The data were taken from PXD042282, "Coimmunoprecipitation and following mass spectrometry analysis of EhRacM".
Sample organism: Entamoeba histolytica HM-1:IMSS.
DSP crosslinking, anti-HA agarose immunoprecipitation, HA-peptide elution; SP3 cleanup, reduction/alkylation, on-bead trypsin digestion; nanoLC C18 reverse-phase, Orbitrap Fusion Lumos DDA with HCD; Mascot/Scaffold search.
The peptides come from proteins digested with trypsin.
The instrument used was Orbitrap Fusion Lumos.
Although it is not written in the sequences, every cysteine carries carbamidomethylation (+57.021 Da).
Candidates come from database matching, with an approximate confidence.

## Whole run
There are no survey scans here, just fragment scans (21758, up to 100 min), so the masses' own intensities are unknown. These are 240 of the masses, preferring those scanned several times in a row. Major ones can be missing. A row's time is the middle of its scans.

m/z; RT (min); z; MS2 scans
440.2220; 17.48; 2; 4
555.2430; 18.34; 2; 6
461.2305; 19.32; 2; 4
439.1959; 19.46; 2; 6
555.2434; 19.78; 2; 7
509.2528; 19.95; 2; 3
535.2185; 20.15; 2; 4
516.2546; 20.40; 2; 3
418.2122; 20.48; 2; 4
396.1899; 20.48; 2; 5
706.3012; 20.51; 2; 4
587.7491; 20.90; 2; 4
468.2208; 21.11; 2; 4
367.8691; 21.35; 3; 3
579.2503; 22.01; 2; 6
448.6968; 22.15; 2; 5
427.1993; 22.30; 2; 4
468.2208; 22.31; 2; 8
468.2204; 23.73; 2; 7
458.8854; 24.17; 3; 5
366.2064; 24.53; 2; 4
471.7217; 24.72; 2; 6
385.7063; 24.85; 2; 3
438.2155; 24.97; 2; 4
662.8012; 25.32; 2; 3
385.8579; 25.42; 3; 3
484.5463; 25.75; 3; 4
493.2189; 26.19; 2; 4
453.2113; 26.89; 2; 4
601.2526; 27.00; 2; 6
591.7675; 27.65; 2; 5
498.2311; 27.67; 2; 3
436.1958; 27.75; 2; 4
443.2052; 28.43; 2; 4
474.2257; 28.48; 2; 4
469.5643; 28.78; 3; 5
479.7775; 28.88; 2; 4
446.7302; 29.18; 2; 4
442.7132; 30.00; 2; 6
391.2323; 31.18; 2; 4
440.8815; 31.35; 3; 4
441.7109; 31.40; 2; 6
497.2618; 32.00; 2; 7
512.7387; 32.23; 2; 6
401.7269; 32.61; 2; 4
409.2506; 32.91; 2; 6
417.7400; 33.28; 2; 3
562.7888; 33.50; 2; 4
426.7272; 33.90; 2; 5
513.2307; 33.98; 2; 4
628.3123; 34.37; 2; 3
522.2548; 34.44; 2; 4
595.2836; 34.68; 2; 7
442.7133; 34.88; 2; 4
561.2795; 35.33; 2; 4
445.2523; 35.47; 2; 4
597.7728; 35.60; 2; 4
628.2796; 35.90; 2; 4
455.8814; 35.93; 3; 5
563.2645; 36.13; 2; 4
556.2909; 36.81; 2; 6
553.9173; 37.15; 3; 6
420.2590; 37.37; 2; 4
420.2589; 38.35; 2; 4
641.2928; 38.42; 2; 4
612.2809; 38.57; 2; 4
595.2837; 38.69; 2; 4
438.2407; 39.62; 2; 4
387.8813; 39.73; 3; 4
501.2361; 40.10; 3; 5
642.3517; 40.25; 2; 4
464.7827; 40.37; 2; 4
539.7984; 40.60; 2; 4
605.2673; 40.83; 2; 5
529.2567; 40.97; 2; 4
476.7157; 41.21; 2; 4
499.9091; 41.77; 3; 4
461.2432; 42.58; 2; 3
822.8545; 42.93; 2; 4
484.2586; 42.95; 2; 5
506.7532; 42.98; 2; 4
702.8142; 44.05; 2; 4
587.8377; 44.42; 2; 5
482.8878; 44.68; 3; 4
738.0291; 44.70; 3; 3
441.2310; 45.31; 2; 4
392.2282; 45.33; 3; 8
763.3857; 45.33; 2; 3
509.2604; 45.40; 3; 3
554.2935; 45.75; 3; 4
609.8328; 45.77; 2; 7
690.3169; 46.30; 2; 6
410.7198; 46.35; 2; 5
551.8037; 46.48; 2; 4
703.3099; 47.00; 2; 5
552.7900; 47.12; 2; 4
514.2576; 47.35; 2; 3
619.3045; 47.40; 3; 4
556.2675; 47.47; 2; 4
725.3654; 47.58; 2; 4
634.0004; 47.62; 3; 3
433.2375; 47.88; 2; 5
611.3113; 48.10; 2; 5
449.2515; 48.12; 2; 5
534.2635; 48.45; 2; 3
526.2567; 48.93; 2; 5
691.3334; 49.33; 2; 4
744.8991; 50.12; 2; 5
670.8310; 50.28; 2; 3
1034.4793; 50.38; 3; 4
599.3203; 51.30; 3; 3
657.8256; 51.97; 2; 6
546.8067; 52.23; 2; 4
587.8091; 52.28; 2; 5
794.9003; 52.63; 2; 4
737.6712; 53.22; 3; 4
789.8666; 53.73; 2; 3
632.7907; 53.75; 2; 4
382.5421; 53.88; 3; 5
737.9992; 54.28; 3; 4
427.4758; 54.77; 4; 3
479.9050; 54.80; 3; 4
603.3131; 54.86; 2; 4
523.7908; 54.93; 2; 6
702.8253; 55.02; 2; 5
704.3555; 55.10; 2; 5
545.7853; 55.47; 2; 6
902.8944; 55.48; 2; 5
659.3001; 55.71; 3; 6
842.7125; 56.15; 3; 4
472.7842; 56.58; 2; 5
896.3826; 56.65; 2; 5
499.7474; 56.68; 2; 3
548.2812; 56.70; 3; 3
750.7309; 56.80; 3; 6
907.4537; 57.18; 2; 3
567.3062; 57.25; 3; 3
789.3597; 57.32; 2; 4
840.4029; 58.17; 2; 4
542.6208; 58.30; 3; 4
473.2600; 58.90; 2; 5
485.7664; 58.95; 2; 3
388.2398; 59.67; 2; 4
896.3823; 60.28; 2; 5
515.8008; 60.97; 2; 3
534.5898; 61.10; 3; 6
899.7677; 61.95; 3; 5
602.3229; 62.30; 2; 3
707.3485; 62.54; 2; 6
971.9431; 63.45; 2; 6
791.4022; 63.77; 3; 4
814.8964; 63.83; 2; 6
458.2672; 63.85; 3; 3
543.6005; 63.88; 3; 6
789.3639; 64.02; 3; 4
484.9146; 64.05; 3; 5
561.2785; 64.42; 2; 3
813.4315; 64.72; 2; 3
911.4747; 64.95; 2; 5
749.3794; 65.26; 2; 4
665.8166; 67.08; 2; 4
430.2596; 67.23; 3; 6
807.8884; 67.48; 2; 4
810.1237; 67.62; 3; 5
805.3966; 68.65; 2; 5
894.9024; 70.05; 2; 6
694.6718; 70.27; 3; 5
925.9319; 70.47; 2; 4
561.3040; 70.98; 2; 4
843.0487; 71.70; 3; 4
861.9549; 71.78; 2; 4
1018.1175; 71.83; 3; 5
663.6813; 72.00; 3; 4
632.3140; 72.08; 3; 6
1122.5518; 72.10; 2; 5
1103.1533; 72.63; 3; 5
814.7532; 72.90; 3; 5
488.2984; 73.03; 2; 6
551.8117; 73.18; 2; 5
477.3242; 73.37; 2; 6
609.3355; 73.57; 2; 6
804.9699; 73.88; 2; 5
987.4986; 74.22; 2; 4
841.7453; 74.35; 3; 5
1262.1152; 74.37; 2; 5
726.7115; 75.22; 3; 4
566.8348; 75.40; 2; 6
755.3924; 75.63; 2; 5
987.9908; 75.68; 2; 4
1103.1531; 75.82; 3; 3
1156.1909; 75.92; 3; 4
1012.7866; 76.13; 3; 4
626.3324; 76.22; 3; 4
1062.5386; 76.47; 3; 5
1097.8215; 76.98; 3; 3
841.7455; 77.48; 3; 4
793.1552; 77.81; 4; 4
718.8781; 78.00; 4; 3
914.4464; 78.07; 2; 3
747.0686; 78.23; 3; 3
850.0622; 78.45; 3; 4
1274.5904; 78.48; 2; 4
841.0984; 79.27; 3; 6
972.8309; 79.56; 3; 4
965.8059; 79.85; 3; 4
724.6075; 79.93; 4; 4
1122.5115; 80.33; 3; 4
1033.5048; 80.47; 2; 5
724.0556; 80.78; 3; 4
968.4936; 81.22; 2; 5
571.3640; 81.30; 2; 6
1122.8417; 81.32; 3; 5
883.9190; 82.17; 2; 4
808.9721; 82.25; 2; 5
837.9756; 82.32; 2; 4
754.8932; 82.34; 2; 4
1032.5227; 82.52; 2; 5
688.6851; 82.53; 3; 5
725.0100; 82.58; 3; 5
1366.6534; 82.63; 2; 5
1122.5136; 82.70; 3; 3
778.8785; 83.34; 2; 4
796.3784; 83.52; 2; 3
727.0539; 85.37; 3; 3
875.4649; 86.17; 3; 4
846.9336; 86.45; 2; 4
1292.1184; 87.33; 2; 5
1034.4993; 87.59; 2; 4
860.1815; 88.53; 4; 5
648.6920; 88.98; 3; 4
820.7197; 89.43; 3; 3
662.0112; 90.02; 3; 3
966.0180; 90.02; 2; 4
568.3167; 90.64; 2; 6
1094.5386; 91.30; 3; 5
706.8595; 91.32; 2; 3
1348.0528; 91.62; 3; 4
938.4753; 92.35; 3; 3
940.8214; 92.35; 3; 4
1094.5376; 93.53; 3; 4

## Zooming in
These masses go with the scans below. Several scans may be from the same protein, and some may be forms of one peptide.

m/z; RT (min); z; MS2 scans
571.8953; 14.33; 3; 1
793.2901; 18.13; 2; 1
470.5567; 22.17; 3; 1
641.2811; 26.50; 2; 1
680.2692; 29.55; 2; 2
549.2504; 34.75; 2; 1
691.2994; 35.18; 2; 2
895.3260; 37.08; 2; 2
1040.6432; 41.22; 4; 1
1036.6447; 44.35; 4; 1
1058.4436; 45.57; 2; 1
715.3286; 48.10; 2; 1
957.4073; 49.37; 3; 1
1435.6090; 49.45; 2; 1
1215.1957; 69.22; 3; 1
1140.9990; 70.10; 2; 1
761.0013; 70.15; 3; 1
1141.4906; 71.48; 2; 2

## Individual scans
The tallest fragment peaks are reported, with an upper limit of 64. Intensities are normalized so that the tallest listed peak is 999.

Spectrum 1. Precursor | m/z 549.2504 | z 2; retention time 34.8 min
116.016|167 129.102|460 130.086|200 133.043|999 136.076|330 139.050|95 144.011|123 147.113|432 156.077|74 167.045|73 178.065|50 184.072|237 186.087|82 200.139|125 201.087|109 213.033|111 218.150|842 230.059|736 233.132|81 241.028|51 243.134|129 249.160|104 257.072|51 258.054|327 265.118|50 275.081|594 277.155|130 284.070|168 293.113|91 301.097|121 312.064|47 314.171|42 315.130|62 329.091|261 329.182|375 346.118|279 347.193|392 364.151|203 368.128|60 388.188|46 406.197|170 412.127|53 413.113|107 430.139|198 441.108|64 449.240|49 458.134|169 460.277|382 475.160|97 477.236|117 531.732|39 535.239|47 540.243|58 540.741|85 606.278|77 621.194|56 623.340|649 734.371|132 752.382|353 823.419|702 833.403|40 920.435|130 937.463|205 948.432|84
Potential peptides:
  CNAEYLEAK | high, 99%
Protein: EGF-like domain-containing protein (EHI_006980, A0A8U0WPN4)
Identified fragments: [(129.10, "y1-18"), (130.09, "y1-17"), (133.04, "a1"), (136.08, "imm. Y"), (147.11, "y1"), (186.09, "int. NA"), (200.14, "y2-18"), (201.09, "int. AE"), (218.15, "y2"), (243.13, "int. LE"), (249.16, "int. YL-28"), (257.07, "b2-18"), (258.05, "b2-17"), (265.12, "int. EY-28"), (275.08, "b2"), (277.16, "int. YL"), (293.11, "int. EY"), (314.17, "int. LEA"), (315.13, "int. NAE"), (329.09, "b3-17"), (329.18, "y3-18"), (346.12, "b3"), (347.19, "y3"), (364.15, "int. AEY"), (388.19, "int. EYL-18"), (406.20, "int. EYL"), (458.13, "b4-17"), (460.28, "y4"), (475.16, "b4"), (477.24, "int. AEYL"), (535.24, "int. EYLE"), (540.24, "precursor-18^2"), (540.74, "precursor-17^2"), (621.19, "b5-17"), (623.34, "y5"), (734.37, "y6-18"), (752.38, "y6"), (823.42, "y7"), (920.44, "y8-17"), (937.46, "y8")]

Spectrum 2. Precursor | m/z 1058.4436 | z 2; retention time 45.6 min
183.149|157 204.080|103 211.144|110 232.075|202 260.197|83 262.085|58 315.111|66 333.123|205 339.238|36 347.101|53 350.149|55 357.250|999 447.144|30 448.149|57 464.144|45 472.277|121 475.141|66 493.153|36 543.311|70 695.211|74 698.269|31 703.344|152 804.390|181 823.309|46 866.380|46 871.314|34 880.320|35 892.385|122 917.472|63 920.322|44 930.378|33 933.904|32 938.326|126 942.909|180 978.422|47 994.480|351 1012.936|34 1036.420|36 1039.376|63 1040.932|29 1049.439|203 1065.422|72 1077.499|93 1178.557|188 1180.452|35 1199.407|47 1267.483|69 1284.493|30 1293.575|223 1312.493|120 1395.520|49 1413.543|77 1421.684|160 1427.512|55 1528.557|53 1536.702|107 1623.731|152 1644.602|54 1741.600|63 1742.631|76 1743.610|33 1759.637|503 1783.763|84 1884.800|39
Potential peptides:
  CATCSDKDTCLTCADPLK | high, 99%
Protein: EGF-like domain-containing protein (EHI_006980, A0A8U0WPN4)
Identified fragments: [(183.15, "int. PL-28"), (204.08, "a2"), (211.14, "int. PL"), (232.08, "b2"), (260.20, "y2"), (262.09, "int. TC"), (315.11, "b3-18"), (333.12, "b3"), (339.24, "y3-18"), (347.10, "int. CAD"), (357.25, "y3"), (448.15, "int. TCAD"), (464.14, "int. TCSD"), (472.28, "y4"), (475.14, "b4-18"), (493.15, "b4"), (543.31, "y5"), (695.21, "b6"), (698.27, "b12-18^2"), (703.34, "y6"), (804.39, "y7"), (823.31, "b7"), (871.31, "b15-18^2"), (880.32, "b15^2"), (892.39, "y15^2"), (917.47, "y8"), (920.32, "b8-18"), (933.90, "y16-18^2"), (938.33, "b8"), (942.91, "y16^2"), (978.42, "y17^2"), (1039.38, "b9"), (1049.44, "precursor-18^2"), (1077.50, "y9"), (1178.56, "y10"), (1199.41, "b10"), (1284.49, "a11"), (1293.58, "y11"), (1312.49, "b11"), (1395.52, "b12-18"), (1413.54, "b12"), (1421.68, "y12"), (1536.70, "y13"), (1623.73, "y14"), (1644.60, "b14"), (1742.63, "b15-17"), (1759.64, "b15"), (1783.76, "y15"), (1884.80, "y16")]

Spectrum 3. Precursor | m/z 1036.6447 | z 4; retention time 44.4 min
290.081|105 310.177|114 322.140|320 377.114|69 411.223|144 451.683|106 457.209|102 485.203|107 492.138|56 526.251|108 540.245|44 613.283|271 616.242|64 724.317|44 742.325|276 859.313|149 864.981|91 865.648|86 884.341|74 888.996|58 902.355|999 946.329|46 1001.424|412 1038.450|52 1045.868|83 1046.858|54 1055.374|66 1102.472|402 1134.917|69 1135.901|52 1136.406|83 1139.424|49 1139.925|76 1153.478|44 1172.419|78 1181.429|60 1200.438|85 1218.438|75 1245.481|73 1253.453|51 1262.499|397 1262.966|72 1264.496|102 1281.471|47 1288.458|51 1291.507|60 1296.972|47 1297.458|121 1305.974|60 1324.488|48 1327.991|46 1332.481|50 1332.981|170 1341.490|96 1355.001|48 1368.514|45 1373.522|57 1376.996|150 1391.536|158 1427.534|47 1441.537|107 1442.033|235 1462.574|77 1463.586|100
Potential peptides:
  TGYYMSNGECKPCTNHCSECSSAAECTVCESDTYK | fairly high, 90%
Protein: EGF-like domain-containing protein (EHI_006980, A0A8U0WPN4)
Identified fragments: [(290.08, "int. EC"), (310.18, "y2"), (322.14, "b3"), (377.11, "int. CSE"), (411.22, "y3"), (451.68, "y7^2"), (457.21, "a4"), (485.20, "b4"), (492.14, "int. CESD"), (526.25, "y4"), (613.28, "y5"), (616.24, "b5"), (724.32, "y6-18"), (742.33, "y6"), (884.34, "y7-18"), (902.36, "y7"), (1001.42, "y8"), (1102.47, "y9"), (1245.48, "y10-17"), (1253.45, "b21-18^2"), (1262.50, "y10"), (1291.51, "b11"), (1296.97, "b22-18^2"), (1297.46, "b22-17^2"), (1305.97, "b22^2"), (1332.48, "b23-18^2"), (1332.98, "b23-17^2"), (1341.49, "b23^2"), (1373.52, "y11-18"), (1391.54, "y11"), (1441.54, "b25^2"), (1442.03, "b25^2 iso1"), (1462.57, "y12"), (1463.59, "y12 iso1")]

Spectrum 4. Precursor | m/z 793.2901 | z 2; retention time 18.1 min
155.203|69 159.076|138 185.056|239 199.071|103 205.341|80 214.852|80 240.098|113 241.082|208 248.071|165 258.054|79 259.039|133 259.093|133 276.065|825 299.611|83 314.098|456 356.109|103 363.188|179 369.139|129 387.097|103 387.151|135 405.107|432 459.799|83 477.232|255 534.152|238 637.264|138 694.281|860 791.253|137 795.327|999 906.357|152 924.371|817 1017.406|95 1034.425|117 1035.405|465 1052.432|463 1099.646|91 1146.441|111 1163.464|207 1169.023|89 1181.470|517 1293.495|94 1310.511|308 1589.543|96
Potential peptides:
  DCEEQETGCNSEK | high, 99%
Protein: EGF-like domain-containing protein (EHI_006980, A0A8U0WPN4)
Identified fragments: [(159.08, "int. TG"), (241.08, "int. EE-18"), (248.07, "a2"), (258.05, "b2-18"), (259.09, "int. EE"), (276.07, "b2"), (363.19, "y3"), (369.14, "int. EEQ-18"), (387.10, "b3-18"), (387.15, "int. EEQ"), (405.11, "b3"), (477.23, "y4"), (534.15, "b4"), (637.26, "y5"), (694.28, "y6"), (791.25, "b6"), (795.33, "y7"), (906.36, "y8-18"), (924.37, "y8"), (1034.43, "y9-18"), (1035.41, "y9-17"), (1052.43, "y9"), (1163.46, "y10-18"), (1181.47, "y10"), (1293.50, "y11-17"), (1310.51, "y11")]

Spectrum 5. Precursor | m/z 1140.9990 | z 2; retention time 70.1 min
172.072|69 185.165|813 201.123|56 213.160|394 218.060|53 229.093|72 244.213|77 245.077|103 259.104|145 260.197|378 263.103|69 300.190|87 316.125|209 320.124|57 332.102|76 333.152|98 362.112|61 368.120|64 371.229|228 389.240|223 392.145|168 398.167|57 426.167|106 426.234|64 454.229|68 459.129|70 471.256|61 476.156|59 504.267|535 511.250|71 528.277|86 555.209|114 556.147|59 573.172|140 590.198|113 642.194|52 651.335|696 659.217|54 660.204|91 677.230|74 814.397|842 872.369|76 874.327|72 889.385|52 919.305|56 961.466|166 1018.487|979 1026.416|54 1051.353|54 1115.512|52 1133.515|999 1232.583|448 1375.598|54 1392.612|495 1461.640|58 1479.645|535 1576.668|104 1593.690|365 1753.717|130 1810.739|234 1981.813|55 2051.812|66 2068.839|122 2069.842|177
Potential peptides:
  VISGNGCNSCVDGFYFDEIK | high, 99%
Protein: EGF-like domain-containing protein (EHI_006980, A0A8U0WPN4)
Identified fragments: [(172.07, "int. GN"), (185.17, "a2"), (201.12, "int. IS"), (213.16, "b2"), (218.06, "int. GC"), (229.09, "int. GNG"), (245.08, "int. DE"), (259.10, "int. SGN"), (260.20, "y2"), (263.10, "int. FD"), (300.19, "b3"), (316.13, "int. SGNG"), (320.12, "int. DGF"), (332.10, "int. NGC"), (362.11, "int. CNS"), (371.23, "y3-18"), (389.24, "y3"), (392.15, "int. FDE"), (426.17, "int. YFD"), (454.23, "b5-17"), (471.26, "b5"), (504.27, "y4"), (511.25, "b6-17"), (528.28, "b6"), (555.21, "int. YFDE"), (651.34, "y5"), (814.40, "y6"), (889.39, "b9"), (961.47, "y7"), (1018.49, "y8"), (1026.42, "y18-17^2"), (1115.51, "y9-18"), (1133.52, "y9"), (1232.58, "y10"), (1375.60, "y11-17"), (1392.61, "y11"), (1461.64, "y12-18"), (1479.65, "y12"), (1576.67, "y13-17"), (1593.69, "y13"), (1753.72, "y14"), (1810.74, "y15"), (1981.81, "y17"), (2051.81, "y18-17"), (2068.84, "y18"), (2069.84, "y18 iso1")]

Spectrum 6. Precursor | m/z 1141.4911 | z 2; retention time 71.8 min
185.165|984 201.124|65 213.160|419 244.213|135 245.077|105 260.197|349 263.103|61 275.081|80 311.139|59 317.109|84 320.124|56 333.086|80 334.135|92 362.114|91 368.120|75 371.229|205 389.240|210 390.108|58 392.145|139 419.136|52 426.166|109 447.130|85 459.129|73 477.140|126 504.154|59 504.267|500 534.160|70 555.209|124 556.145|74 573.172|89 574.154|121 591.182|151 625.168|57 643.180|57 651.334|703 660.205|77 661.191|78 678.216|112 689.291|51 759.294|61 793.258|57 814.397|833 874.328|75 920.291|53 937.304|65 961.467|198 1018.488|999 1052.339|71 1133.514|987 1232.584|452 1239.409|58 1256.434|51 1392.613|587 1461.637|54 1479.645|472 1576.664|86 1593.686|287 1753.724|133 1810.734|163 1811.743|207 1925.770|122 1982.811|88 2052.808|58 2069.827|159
Compared with scan 5, the neutral mass is about 0.98 Da heavier. Shared peaks include that scan's y8, y9, y10, y11, y12, y13, y14 and y15. Moved by the same mass: that scan's y18 to 2069.83.
Potential peptides:
  VISGN[+0.9840]GCNSCVDGFYFDEIK | high, 98%
Protein: EGF-like domain-containing protein (EHI_006980, A0A8U0WPN4)
Identified fragments: [(185.17, "a2"), (201.12, "int. IS"), (213.16, "b2"), (245.08, "int. DE"), (260.20, "y2"), (263.10, "int. FD"), (275.08, "int. CN"), (311.14, "int. FY"), (317.11, "int. SGN[+0.9840]G"), (320.12, "int. DGF"), (333.09, "int. N[+0.9840]GC"), (362.11, "int. CNS"), (371.23, "y3-18"), (389.24, "y3"), (390.11, "int. GN[+0.9840]GC"), (392.15, "int. FDE"), (419.14, "int. GCNS"), (426.17, "int. YFD"), (447.13, "int. N[+0.9840]GCN"), (504.27, "y4"), (555.21, "int. YFDE"), (651.33, "y5"), (689.29, "b7"), (814.40, "y6"), (961.47, "y7"), (1018.49, "y8"), (1133.51, "y9"), (1232.58, "y10"), (1392.61, "y11"), (1461.64, "y12-18"), (1479.65, "y12"), (1576.66, "y13-17"), (1593.69, "y13"), (1753.72, "y14"), (1810.73, "y15"), (1811.74, "y15 iso1"), (1925.77, "y16"), (2052.81, "y18-17"), (2069.83, "y18")]

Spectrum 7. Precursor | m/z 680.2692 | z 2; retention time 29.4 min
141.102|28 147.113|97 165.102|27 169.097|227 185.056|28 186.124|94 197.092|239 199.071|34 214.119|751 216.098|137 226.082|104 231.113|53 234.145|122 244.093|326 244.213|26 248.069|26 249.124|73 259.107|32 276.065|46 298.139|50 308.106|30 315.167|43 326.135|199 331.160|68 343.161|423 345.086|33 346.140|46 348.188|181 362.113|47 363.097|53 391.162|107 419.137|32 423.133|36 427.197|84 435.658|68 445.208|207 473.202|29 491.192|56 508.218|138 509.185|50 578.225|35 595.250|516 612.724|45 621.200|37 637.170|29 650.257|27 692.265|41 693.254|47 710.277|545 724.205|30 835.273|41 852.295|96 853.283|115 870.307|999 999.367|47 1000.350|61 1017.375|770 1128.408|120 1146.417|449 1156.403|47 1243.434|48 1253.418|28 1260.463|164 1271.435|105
Potential peptides:
  VNEFCDSCNSK | high, 99%
Protein: EGF-like domain-containing protein (EHI_006980, A0A8U0WPN4)
Identified fragments: [(147.11, "y1"), (186.12, "a2"), (197.09, "b2-17"), (214.12, "b2"), (216.10, "int. NE-28"), (226.08, "int. NE-18"), (234.15, "y2"), (244.09, "int. NE"), (248.07, "int. SC"), (276.07, "int. CD"), (308.11, "int. FC"), (315.17, "a3"), (326.14, "b3-17"), (331.16, "y3-17"), (343.16, "b3"), (345.09, "int. CDS-18"), (348.19, "y3"), (362.11, "int. SCN"), (363.10, "int. CDS"), (391.16, "int. NEF"), (423.13, "int. FCD"), (435.66, "y7^2"), (473.20, "b4-17"), (491.19, "y4-17"), (508.22, "y4"), (578.23, "y5-17"), (595.25, "y5"), (650.26, "b5"), (692.27, "y6-18"), (693.25, "y6-17"), (710.28, "y6"), (852.30, "y7-18"), (853.28, "y7-17"), (870.31, "y7"), (999.37, "y8-18"), (1000.35, "y8-17"), (1017.38, "y8"), (1128.41, "y9-18"), (1146.42, "y9"), (1243.43, "y10-17"), (1260.46, "y10")]

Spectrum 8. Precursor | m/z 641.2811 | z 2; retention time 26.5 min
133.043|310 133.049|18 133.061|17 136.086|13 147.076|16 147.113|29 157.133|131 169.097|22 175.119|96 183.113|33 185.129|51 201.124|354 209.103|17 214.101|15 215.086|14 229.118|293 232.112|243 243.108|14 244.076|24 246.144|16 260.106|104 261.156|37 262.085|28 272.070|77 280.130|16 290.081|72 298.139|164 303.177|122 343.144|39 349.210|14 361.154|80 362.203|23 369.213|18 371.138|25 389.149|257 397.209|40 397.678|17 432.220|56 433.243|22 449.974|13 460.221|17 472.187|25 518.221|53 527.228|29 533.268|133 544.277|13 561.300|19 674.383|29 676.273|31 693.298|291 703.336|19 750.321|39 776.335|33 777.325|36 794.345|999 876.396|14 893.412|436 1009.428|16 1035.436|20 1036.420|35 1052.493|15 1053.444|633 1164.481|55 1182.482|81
Potential peptides:
  VECVTCTEQR | high, 99%
Protein: EGF-like domain-containing protein (EHI_006980, A0A8U0WPN4)
Identified fragments: [(133.04, "imm. C(cam)"), (175.12, "y1"), (201.12, "a2"), (229.12, "b2"), (232.11, "int. CV-28"), (244.08, "int. TC-18"), (260.11, "int. CV"), (262.09, "int. TC"), (272.07, "int. EC-18"), (290.08, "int. EC"), (303.18, "y2"), (361.15, "a3"), (371.14, "b3-18"), (389.15, "b3"), (397.68, "y6^2"), (432.22, "y3"), (518.22, "y8-18^2"), (527.23, "y8^2"), (533.27, "y4"), (676.27, "y5-17"), (693.30, "y5"), (776.34, "y6-18"), (777.33, "y6-17"), (794.35, "y6"), (876.40, "y7-17"), (893.41, "y7"), (1035.44, "y8-18"), (1036.42, "y8-17"), (1053.44, "y8"), (1164.48, "y9-18"), (1182.48, "y9")]
Probable second peptide in the scan: ALEM[+15.9949]KGDQNNQLQATNK, charge 3, m/z 640.31; its peaks: y1 147.11, b2 185.13, y2 261.16, y3 362.20, y4 433.24, y5 561.30, y6 674.38

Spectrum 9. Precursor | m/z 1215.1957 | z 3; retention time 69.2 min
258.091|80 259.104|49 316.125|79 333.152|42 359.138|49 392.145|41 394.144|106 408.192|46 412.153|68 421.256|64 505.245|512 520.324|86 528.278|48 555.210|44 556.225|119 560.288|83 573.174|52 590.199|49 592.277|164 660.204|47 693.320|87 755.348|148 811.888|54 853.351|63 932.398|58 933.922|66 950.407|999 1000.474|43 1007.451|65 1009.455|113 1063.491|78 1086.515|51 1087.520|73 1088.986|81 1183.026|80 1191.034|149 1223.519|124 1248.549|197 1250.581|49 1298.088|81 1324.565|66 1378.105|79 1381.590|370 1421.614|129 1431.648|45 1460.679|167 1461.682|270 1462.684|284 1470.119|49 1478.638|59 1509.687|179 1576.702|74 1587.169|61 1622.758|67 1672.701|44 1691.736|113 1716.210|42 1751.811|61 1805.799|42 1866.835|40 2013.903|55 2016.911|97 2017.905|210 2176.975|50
Compared with scan 5, this peptide measures about 1362.58 Da heavier. The peaks in common include that scan's b6. Moved by the same mass: that scan's y2 to 1622.76 (y14 here), y3 to 1751.81 (y15 here), y4 to 1866.84 (y16 here), y5 to 2013.90 (y17 here), y6 to 2176.98 (y18 here).
Potential peptides:
  VISGNGCNSCVDGFYFDEIKGTCIPCTSPCTK | high, 99%
Protein: EGF-like domain-containing protein (EHI_006980, A0A8U0WPN4)
Identified fragments: [(258.09, "int. PC"), (259.10, "int. SGN"), (316.13, "int. SGNG"), (359.14, "int. PCT"), (392.15, "int. FDE"), (408.19, "y3"), (505.25, "y4"), (528.28, "b6"), (555.21, "int. YFDE"), (592.28, "y5"), (693.32, "y6"), (755.35, "y13^2"), (811.89, "y14^2"), (853.35, "y7"), (932.40, "y8-18"), (933.92, "y16^2"), (950.41, "y8"), (1007.45, "y17^2"), (1063.49, "y9"), (1088.99, "y18^2"), (1191.03, "y20^2"), (1223.52, "y10"), (1248.55, "y21^2"), (1298.09, "y22^2"), (1324.57, "y11"), (1378.11, "y23^2"), (1381.59, "y12"), (1421.61, "y24^2"), (1470.12, "y25-17^2"), (1478.64, "y25^2"), (1509.69, "y13"), (1587.17, "y27^2"), (1622.76, "y14"), (1672.70, "y29^2"), (1716.21, "y30^2"), (1751.81, "y15"), (1866.84, "y16"), (2013.90, "y17"), (2176.98, "y18")]

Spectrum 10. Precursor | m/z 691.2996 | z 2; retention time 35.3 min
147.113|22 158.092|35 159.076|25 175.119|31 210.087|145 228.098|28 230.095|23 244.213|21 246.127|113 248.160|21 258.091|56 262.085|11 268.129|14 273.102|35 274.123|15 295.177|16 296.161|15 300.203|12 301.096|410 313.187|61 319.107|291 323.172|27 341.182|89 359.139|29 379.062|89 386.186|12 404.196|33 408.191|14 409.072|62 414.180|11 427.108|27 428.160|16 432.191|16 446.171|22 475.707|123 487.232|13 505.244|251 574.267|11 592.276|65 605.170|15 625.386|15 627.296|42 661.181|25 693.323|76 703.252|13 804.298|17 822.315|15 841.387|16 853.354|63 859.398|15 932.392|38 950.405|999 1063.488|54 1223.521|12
Compared with scan 9, this peptide measures about 2261.98 Da lighter. Shared peaks include that scan's y3, y4, y5, y6, y7, y8, y9 and y10.
Potential peptides:
  GTCIPCTSPCTK | high, 99%
Protein: EGF-like domain-containing protein (EHI_006980, A0A8U0WPN4)
Identified fragments: [(147.11, "y1"), (159.08, "b2"), (230.10, "int. PC-28"), (246.13, "int. CI-28"), (248.16, "y2"), (258.09, "int. PC"), (262.09, "int. TC"), (274.12, "int. CI"), (301.10, "b3-18"), (319.11, "b3"), (359.14, "int. PCT"), (404.20, "a4"), (408.19, "y3"), (414.18, "b4-18"), (432.19, "b4"), (446.17, "int. PCTS"), (475.71, "y8^2"), (487.23, "y4-18"), (505.24, "y4"), (574.27, "y5-18"), (592.28, "y5"), (693.32, "y6"), (703.25, "int. PCTSPC"), (853.35, "y7"), (932.39, "y8-18"), (950.41, "y8"), (1063.49, "y9"), (1223.52, "y10")]

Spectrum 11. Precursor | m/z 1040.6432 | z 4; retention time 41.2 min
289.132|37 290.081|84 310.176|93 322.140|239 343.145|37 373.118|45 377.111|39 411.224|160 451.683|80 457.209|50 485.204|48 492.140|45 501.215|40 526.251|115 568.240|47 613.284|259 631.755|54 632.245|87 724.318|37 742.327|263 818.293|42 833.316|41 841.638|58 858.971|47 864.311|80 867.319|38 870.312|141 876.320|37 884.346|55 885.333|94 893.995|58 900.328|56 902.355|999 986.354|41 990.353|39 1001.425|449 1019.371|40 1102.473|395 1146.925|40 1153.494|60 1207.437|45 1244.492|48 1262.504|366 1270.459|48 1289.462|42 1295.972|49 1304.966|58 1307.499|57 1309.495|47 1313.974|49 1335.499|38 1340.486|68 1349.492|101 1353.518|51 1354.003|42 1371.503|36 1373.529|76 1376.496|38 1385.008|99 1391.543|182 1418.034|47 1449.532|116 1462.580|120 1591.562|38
Against scan 3, the neutral mass is about 15.99 Da heavier. The peaks in common include scan 3's y6, y7, y7^2, y8, y9, y10, y11 and y12. Moved by the same mass, divided by the ion's charge: that scan's b5 to 632.25, b11 to 1307.50, b22^2 to 1313.97, b23^2 to 1349.49, b25^2 to 1449.53.
Potential peptides:
  TGYYM[+15.9949]SNGECKPCTNHCSECSSAAECTVCESDTYK | high, 99%
Protein: EGF-like domain-containing protein (EHI_006980, A0A8U0WPN4)
Identified fragments: [(289.13, "int. CK"), (290.08, "int. EC"), (310.18, "y2"), (322.14, "b3"), (377.11, "int. CSE"), (411.22, "y3"), (451.68, "y7^2"), (457.21, "a4"), (485.20, "b4"), (492.14, "int. CESD"), (501.22, "y8^2"), (526.25, "y4"), (568.24, "b5-64"), (613.28, "y5"), (631.76, "y10^2"), (632.25, "b5"), (724.32, "y6-18"), (742.33, "y6"), (818.29, "b20^3"), (833.32, "b7"), (876.32, "b22^3"), (884.35, "y7-18"), (885.33, "y7-17"), (902.36, "y7"), (1001.43, "y8"), (1019.37, "b9"), (1102.47, "y9"), (1146.93, "b19^2"), (1244.49, "y10-18"), (1262.50, "y10"), (1270.46, "b21^2"), (1304.97, "b22-18^2"), (1307.50, "b11"), (1313.97, "b22^2"), (1340.49, "b23-18^2"), (1349.49, "b23^2"), (1353.52, "y34^3"), (1373.53, "y11-18"), (1376.50, "b24-17^2"), (1385.01, "b24^2"), (1391.54, "y11"), (1418.03, "y24-18^2"), (1449.53, "b25^2"), (1462.58, "y12")]

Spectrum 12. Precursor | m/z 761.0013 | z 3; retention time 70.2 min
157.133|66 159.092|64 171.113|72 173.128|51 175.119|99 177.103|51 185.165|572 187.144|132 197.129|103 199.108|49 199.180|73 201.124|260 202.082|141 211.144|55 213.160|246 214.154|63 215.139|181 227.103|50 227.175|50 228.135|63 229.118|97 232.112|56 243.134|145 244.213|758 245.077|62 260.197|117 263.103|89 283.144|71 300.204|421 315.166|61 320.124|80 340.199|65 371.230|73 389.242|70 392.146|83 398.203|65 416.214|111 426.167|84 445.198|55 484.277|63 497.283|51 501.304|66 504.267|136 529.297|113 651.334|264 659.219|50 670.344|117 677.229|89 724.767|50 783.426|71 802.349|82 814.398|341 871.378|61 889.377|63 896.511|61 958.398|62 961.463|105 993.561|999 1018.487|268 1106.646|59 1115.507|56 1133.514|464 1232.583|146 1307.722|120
Same neutral mass as scan 5, at another charge and at about the same time. Shared peaks include scan 5's y3, y4, y5, y6, y7, y8, y9 and y10.
Potential peptides:
  VISGNGCNSCVDGFYFDEIK | high, 99%
Protein: EGF-like domain-containing protein (EHI_006980, A0A8U0WPN4)
Identified fragments: [(185.17, "a2"), (213.16, "b2"), (260.20, "y2"), (320.12, "int. DGF"), (371.23, "y3-18"), (389.24, "y3"), (392.15, "int. FDE"), (426.17, "int. YFD"), (504.27, "y4"), (651.33, "y5"), (802.35, "b8"), (814.40, "y6"), (871.38, "b9-18"), (889.38, "b9"), (961.46, "y7"), (1018.49, "y8"), (1115.51, "y9-18"), (1133.51, "y9"), (1232.58, "y10")]
Probable second peptide in the scan: LTSNLPLITTSSFK, charge 2, m/z 761.43; its peaks: b2 215.14, b4 416.21, b5 529.30, y6 670.34, y7 783.43, y8 896.51, y9 993.56, y10 1106.65, y12 1307.72

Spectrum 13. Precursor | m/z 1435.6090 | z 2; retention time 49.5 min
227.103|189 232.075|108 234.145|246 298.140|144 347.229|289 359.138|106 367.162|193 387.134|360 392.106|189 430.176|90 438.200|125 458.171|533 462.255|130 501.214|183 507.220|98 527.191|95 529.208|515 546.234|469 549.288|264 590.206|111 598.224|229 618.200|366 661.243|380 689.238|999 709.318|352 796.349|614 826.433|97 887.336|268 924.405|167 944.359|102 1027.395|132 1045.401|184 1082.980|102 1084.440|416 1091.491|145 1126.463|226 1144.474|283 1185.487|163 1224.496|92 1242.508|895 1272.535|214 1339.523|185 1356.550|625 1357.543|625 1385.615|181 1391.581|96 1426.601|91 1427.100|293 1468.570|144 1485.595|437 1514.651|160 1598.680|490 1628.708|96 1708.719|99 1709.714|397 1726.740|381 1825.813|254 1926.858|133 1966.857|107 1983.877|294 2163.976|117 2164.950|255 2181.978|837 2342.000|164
Potential peptides:
  APECACPTGTVQLENGTCQSCSDLSK | high, 99%
Protein: EGF-like domain-containing protein (EHI_006980, A0A8U0WPN4)
Identified fragments: [(227.10, "int. PE"), (232.08, "int. CA"), (234.15, "y2"), (298.14, "b3"), (347.23, "y3"), (359.14, "int. CPT"), (387.13, "int. PEC"), (392.11, "int. CAC"), (430.18, "a4"), (458.17, "b4"), (462.26, "y4"), (501.21, "a5"), (529.21, "b5"), (549.29, "y5"), (618.20, "int. PECAC"), (661.24, "a6"), (689.24, "b6"), (709.32, "y6"), (796.35, "y7"), (887.34, "b8"), (924.41, "y8"), (944.36, "b9"), (1027.40, "b10-18"), (1045.40, "b10"), (1082.98, "y20-17^2"), (1084.44, "y9"), (1091.49, "y20^2"), (1126.46, "b11-18"), (1144.47, "b11"), (1185.49, "y10"), (1224.50, "y11-18"), (1242.51, "y11"), (1272.54, "b12"), (1339.52, "y12-17"), (1356.55, "y12"), (1357.54, "y12 iso1"), (1385.62, "b13"), (1391.58, "y25-17^2"), (1426.60, "precursor-18^2"), (1427.10, "precursor-17^2"), (1468.57, "y13-17"), (1485.60, "y13"), (1514.65, "b14"), (1598.68, "y14"), (1628.71, "b15"), (1708.72, "y15-18"), (1709.71, "y15-17"), (1726.74, "y15"), (1825.81, "y16"), (1926.86, "y17"), (1966.86, "y18-17"), (1983.88, "y18"), (2163.98, "y20-18"), (2164.95, "y20-17"), (2181.98, "y20"), (2342.00, "y21")]

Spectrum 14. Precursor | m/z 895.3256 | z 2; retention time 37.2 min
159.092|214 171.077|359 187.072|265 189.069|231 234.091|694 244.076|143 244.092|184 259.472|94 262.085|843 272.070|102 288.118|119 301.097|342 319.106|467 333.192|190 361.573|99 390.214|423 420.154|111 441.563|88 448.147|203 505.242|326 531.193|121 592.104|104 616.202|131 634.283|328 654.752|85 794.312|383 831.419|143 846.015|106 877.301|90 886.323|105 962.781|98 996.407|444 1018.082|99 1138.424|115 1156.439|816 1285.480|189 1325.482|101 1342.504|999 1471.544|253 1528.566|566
Potential peptides:
  CTGEGECTTCEDGWK | high, 99%
Protein: EGF-like domain-containing protein (EHI_006980, A0A8U0WPN4)
Identified fragments: [(159.09, "imm. W"), (187.07, "int. GE"), (234.09, "a2"), (244.08, "b2-18"), (244.09, "int. GEG"), (262.09, "b2"), (288.12, "int. TGE"), (301.10, "b3-18"), (319.11, "b3"), (333.19, "y2"), (390.21, "y3"), (420.15, "a4"), (448.15, "b4"), (505.24, "y4"), (616.20, "b6-18"), (634.28, "y5"), (794.31, "y6"), (886.32, "precursor-18^2"), (996.41, "y8"), (1138.42, "y9-18"), (1156.44, "y9"), (1285.48, "y10"), (1325.48, "y11-17"), (1342.50, "y11"), (1471.54, "y12"), (1528.57, "y13")]

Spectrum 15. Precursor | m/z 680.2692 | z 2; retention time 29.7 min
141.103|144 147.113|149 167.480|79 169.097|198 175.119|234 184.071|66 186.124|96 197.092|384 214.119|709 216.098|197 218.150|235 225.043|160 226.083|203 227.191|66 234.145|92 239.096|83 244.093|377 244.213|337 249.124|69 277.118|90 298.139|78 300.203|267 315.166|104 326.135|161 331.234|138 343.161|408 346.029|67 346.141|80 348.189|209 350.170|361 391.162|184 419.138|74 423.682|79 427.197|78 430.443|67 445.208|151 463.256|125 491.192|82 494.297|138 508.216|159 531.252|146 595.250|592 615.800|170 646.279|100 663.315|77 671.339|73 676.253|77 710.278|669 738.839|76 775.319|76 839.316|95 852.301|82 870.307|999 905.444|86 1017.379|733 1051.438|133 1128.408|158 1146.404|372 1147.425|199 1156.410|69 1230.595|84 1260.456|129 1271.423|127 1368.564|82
The same precursor as scan 7 and at about the same time. Shared peaks include that scan's y2, y3, y4, y5, y6, y7, y8 and y10.
Potential peptides:
  VNEFCDSCNSK | high, 99%
Protein: EGF-like domain-containing protein (EHI_006980, A0A8U0WPN4)
Identified fragments: [(147.11, "y1"), (186.12, "a2"), (197.09, "b2-17"), (214.12, "b2"), (216.10, "int. NE-28"), (226.08, "int. NE-18"), (234.15, "y2"), (244.09, "int. NE"), (249.12, "int. EF-28"), (277.12, "int. EF"), (315.17, "a3"), (326.14, "b3-17"), (343.16, "b3"), (348.19, "y3"), (391.16, "int. NEF"), (491.19, "y4-17"), (508.22, "y4"), (595.25, "y5"), (710.28, "y6"), (852.30, "y7-18"), (870.31, "y7"), (1017.38, "y8"), (1128.41, "y9-18"), (1260.46, "y10")]

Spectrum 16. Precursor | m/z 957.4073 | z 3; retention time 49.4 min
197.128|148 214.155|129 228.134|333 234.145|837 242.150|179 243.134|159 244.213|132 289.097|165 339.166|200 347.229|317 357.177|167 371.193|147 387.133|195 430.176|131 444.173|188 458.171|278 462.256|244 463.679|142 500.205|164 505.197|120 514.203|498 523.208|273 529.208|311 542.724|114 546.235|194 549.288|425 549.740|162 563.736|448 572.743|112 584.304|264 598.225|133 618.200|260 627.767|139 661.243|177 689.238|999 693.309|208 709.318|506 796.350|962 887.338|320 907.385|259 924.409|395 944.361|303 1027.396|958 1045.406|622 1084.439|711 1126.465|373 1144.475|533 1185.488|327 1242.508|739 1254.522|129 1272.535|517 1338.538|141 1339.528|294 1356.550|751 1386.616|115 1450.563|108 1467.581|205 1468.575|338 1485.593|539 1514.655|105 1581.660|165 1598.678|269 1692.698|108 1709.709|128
Same neutral mass as scan 13, at another charge and at about the same time. Shared peaks include scan 13's y7, y8, y9, y10, y11, y12, y13 and y14.
Potential peptides:
  APECACPTGTVQLENGTCQSCSDLSK | high, 98%
Protein: EGF-like domain-containing protein (EHI_006980, A0A8U0WPN4)
Identified fragments: [(214.16, "int. QL-28"), (228.13, "int. VQ"), (234.15, "y2"), (242.15, "int. QL"), (243.13, "int. LE"), (289.10, "int. CQ"), (339.17, "int. LEN-18"), (347.23, "y3"), (357.18, "int. LEN"), (371.19, "int. QLE"), (387.13, "int. PEC"), (430.18, "a4"), (458.17, "b4"), (462.26, "y4"), (529.21, "b5"), (542.72, "y9^2"), (549.29, "y5"), (584.30, "int. PTGTVQ"), (618.20, "int. PECAC"), (661.24, "a6"), (689.24, "b6"), (709.32, "y6"), (796.35, "y7"), (887.34, "b8"), (907.39, "y8-17"), (924.41, "y8"), (944.36, "b9"), (1027.40, "b10-18"), (1045.41, "b10"), (1084.44, "y9"), (1126.47, "b11-18"), (1144.48, "b11"), (1185.49, "y10"), (1242.51, "y11"), (1254.52, "b12-18"), (1272.54, "b12"), (1338.54, "y12-18"), (1339.53, "y12-17"), (1356.55, "y12"), (1467.58, "y13-18"), (1468.58, "y13-17"), (1485.59, "y13"), (1514.66, "b14"), (1581.66, "y14-17"), (1598.68, "y14"), (1709.71, "y15-17")]

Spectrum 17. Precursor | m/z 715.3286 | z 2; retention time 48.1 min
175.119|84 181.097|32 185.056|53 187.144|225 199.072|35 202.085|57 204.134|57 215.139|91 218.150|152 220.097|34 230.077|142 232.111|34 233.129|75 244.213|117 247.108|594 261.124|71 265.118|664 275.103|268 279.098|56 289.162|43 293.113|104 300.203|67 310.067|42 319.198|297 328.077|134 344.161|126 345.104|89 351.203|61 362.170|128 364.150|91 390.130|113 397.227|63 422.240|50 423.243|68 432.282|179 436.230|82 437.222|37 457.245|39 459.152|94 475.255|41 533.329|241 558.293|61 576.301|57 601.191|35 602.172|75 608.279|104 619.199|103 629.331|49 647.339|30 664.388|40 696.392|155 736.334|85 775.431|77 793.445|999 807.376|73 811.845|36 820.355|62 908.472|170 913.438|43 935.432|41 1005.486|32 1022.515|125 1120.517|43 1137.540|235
Potential peptides:
  EYDNDPYTLTAK | high, 99%
Protein: Monoglyceride lipase, putative (EHI_044210, C4M793)
Identified fragments: [(187.14, "int. TL-28"), (215.14, "int. TL"), (218.15, "y2"), (230.08, "int. DN"), (233.13, "int. PY-28"), (261.12, "int. PY"), (265.12, "a2"), (275.10, "b2-18"), (279.10, "int. YD"), (293.11, "b2"), (319.20, "y3"), (344.16, "int. PYT-18"), (345.10, "int. DND"), (362.17, "int. PYT"), (390.13, "b3-18"), (397.23, "y7^2"), (432.28, "y4"), (475.26, "int. PYTL"), (533.33, "y5"), (576.30, "int. PYTLT"), (619.20, "b5-18"), (647.34, "int. PYTLTA"), (696.39, "y6"), (775.43, "y7-18"), (793.45, "y7"), (908.47, "y8"), (1005.49, "y9-17"), (1022.52, "y9"), (1120.52, "y10-17"), (1137.54, "y10")]

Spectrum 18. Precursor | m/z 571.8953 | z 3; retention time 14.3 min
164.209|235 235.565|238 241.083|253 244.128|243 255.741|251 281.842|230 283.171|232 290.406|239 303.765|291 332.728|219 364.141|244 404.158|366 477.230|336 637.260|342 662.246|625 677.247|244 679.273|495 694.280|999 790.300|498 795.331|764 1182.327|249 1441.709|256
Compared with scan 4, the neutral mass is about 128.10 Da heavier. Recurring here: that scan's y4, y5, y6 and y7. Shifted by that mass: scan 4's b2 to 404.16 (b3 here), b4 to 662.25 (b5 here).
Potential peptides:
  KDCEEQETGCNSEK | high, 99%
Protein: EGF-like domain-containing protein (EHI_006980, A0A8U0WPN4)
Identified fragments: [(244.13, "b2"), (404.16, "b3"), (477.23, "y4"), (637.26, "y5"), (662.25, "b5"), (677.25, "y6-17"), (694.28, "y6"), (790.30, "b6"), (795.33, "y7")]

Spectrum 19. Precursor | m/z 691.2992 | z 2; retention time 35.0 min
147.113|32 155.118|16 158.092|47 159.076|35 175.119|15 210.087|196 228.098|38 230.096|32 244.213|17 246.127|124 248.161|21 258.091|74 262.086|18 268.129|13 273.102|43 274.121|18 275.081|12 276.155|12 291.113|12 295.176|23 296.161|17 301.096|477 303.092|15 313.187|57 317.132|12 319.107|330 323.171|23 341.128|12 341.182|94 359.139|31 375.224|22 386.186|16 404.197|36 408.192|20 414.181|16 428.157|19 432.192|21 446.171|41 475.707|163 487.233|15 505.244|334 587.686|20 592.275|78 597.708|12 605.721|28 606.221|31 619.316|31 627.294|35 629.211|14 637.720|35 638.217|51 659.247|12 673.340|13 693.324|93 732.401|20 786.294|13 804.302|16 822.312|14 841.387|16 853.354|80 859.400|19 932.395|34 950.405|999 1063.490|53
Same precursor as scan 10 and at about the same time. Shared peaks include scan 10's y3, y4, y5, y6, y7, y8, y8^2 and y9.
Potential peptides:
  GTCIPCTSPCTK | high, 99%
Protein: EGF-like domain-containing protein (EHI_006980, A0A8U0WPN4)
Identified fragments: [(147.11, "y1"), (159.08, "b2"), (230.10, "int. PC-28"), (246.13, "int. CI-28"), (248.16, "y2"), (258.09, "int. PC"), (262.09, "int. TC"), (274.12, "int. CI"), (291.11, "a3"), (301.10, "b3-18"), (319.11, "b3"), (341.13, "int. PCT-18"), (359.14, "int. PCT"), (404.20, "a4"), (408.19, "y3"), (414.18, "b4-18"), (432.19, "b4"), (446.17, "int. PCTS"), (475.71, "y8^2"), (487.23, "y4-18"), (505.24, "y4"), (592.28, "y5"), (693.32, "y6"), (853.35, "y7"), (932.40, "y8-18"), (950.41, "y8"), (1063.49, "y9")]

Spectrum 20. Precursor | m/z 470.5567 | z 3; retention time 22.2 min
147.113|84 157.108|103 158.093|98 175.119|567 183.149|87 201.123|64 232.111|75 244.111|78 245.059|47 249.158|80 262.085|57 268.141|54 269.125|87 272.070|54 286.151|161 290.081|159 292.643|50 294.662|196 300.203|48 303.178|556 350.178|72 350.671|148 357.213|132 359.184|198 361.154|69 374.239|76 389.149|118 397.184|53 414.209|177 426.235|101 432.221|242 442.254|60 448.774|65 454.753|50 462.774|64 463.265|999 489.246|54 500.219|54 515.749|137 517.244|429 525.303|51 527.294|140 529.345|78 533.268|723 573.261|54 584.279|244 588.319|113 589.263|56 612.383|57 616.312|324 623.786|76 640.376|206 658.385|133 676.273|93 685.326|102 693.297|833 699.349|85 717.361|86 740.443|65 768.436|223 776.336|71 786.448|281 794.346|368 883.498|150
Compared with scan 8, the neutral mass is about 128.10 Da heavier. The peaks in common include scan 8's y1, y2, y3, y4, y5 and y6. Shifted by that mass: scan 8's b2 to 357.21 (b3 here), b3 to 517.24 (b4 here).
Potential peptides:
  KVECVTCTEQR | high, 99%
Protein: EGF-like domain-containing protein (EHI_006980, A0A8U0WPN4)
Identified fragments: [(157.11, "y1-18"), (158.09, "y1-17"), (175.12, "y1"), (201.12, "int. VT"), (262.09, "int. TC"), (272.07, "int. EC-18"), (286.15, "y2-17"), (290.08, "int. EC"), (303.18, "y2"), (350.18, "b6-18^2"), (350.67, "b6-17^2"), (357.21, "b3"), (359.18, "b6^2"), (361.15, "int. CVT"), (389.15, "int. VEC"), (414.21, "y3-18"), (432.22, "y3"), (489.25, "a4"), (500.22, "b4-17"), (517.24, "b4"), (533.27, "y4"), (588.32, "a5"), (616.31, "b5"), (676.27, "y5-17"), (693.30, "y5"), (699.35, "b6-18"), (717.36, "b6"), (776.34, "y6-18"), (794.35, "y6")]

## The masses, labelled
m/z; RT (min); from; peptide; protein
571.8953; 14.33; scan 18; KDCEEQETGCNSEK; EGF-like domain-containing protein (A0A8U0WPN4)
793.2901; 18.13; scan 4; DCEEQETGCNSEK; EGF-like domain-containing protein (A0A8U0WPN4)
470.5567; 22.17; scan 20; KVECVTCTEQR; EGF-like domain-containing protein (A0A8U0WPN4)
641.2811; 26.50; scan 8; VECVTCTEQR; EGF-like domain-containing protein (A0A8U0WPN4)
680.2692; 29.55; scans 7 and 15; VNEFCDSCNSK; EGF-like domain-containing protein (A0A8U0WPN4)
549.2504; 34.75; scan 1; CNAEYLEAK; EGF-like domain-containing protein (A0A8U0WPN4)
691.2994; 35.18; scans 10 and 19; GTCIPCTSPCTK; EGF-like domain-containing protein (A0A8U0WPN4)
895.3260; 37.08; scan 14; CTGEGECTTCEDGWK; EGF-like domain-containing protein (A0A8U0WPN4)
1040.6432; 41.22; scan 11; TGYYM[+15.9949]SNGECKPCTNHCSECSSAAECTVCESDTYK; EGF-like domain-containing protein (A0A8U0WPN4)
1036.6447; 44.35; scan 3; TGYYMSNGECKPCTNHCSECSSAAECTVCESDTYK; EGF-like domain-containing protein (A0A8U0WPN4)
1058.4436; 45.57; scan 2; CATCSDKDTCLTCADPLK; EGF-like domain-containing protein (A0A8U0WPN4)
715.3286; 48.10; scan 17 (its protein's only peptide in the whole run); EYDNDPYTLTAK; Monoglyceride lipase, putative (C4M793) (rests on one peptide)
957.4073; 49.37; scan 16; APECACPTGTVQLENGTCQSCSDLSK; EGF-like domain-containing protein (A0A8U0WPN4)
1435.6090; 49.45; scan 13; APECACPTGTVQLENGTCQSCSDLSK; EGF-like domain-containing protein (A0A8U0WPN4)
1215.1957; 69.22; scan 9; VISGNGCNSCVDGFYFDEIKGTCIPCTSPCTK; EGF-like domain-containing protein (A0A8U0WPN4)
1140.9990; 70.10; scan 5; VISGNGCNSCVDGFYFDEIK; EGF-like domain-containing protein (A0A8U0WPN4)
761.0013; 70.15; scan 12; VISGNGCNSCVDGFYFDEIK; EGF-like domain-containing protein (A0A8U0WPN4)
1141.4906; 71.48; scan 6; VISGN[+0.9840]GCNSCVDGFYFDEIK; EGF-like domain-containing protein (A0A8U0WPN4)

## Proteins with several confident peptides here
- Scans 1, 2, 3, 4, 5, 6, 7, 8, 9, 10, 11, 12, 13, 14, 15, 16, 18, 19 and 20: 13 peptides of EGF-like domain-containing protein (EHI_006980, A0A8U0WPN4). These scans cover residues 742-752, 758-783, 845-862, 872-938, 944-957, 1008-1018, 1023-1031 and 1062-1076 of its 1101 residues.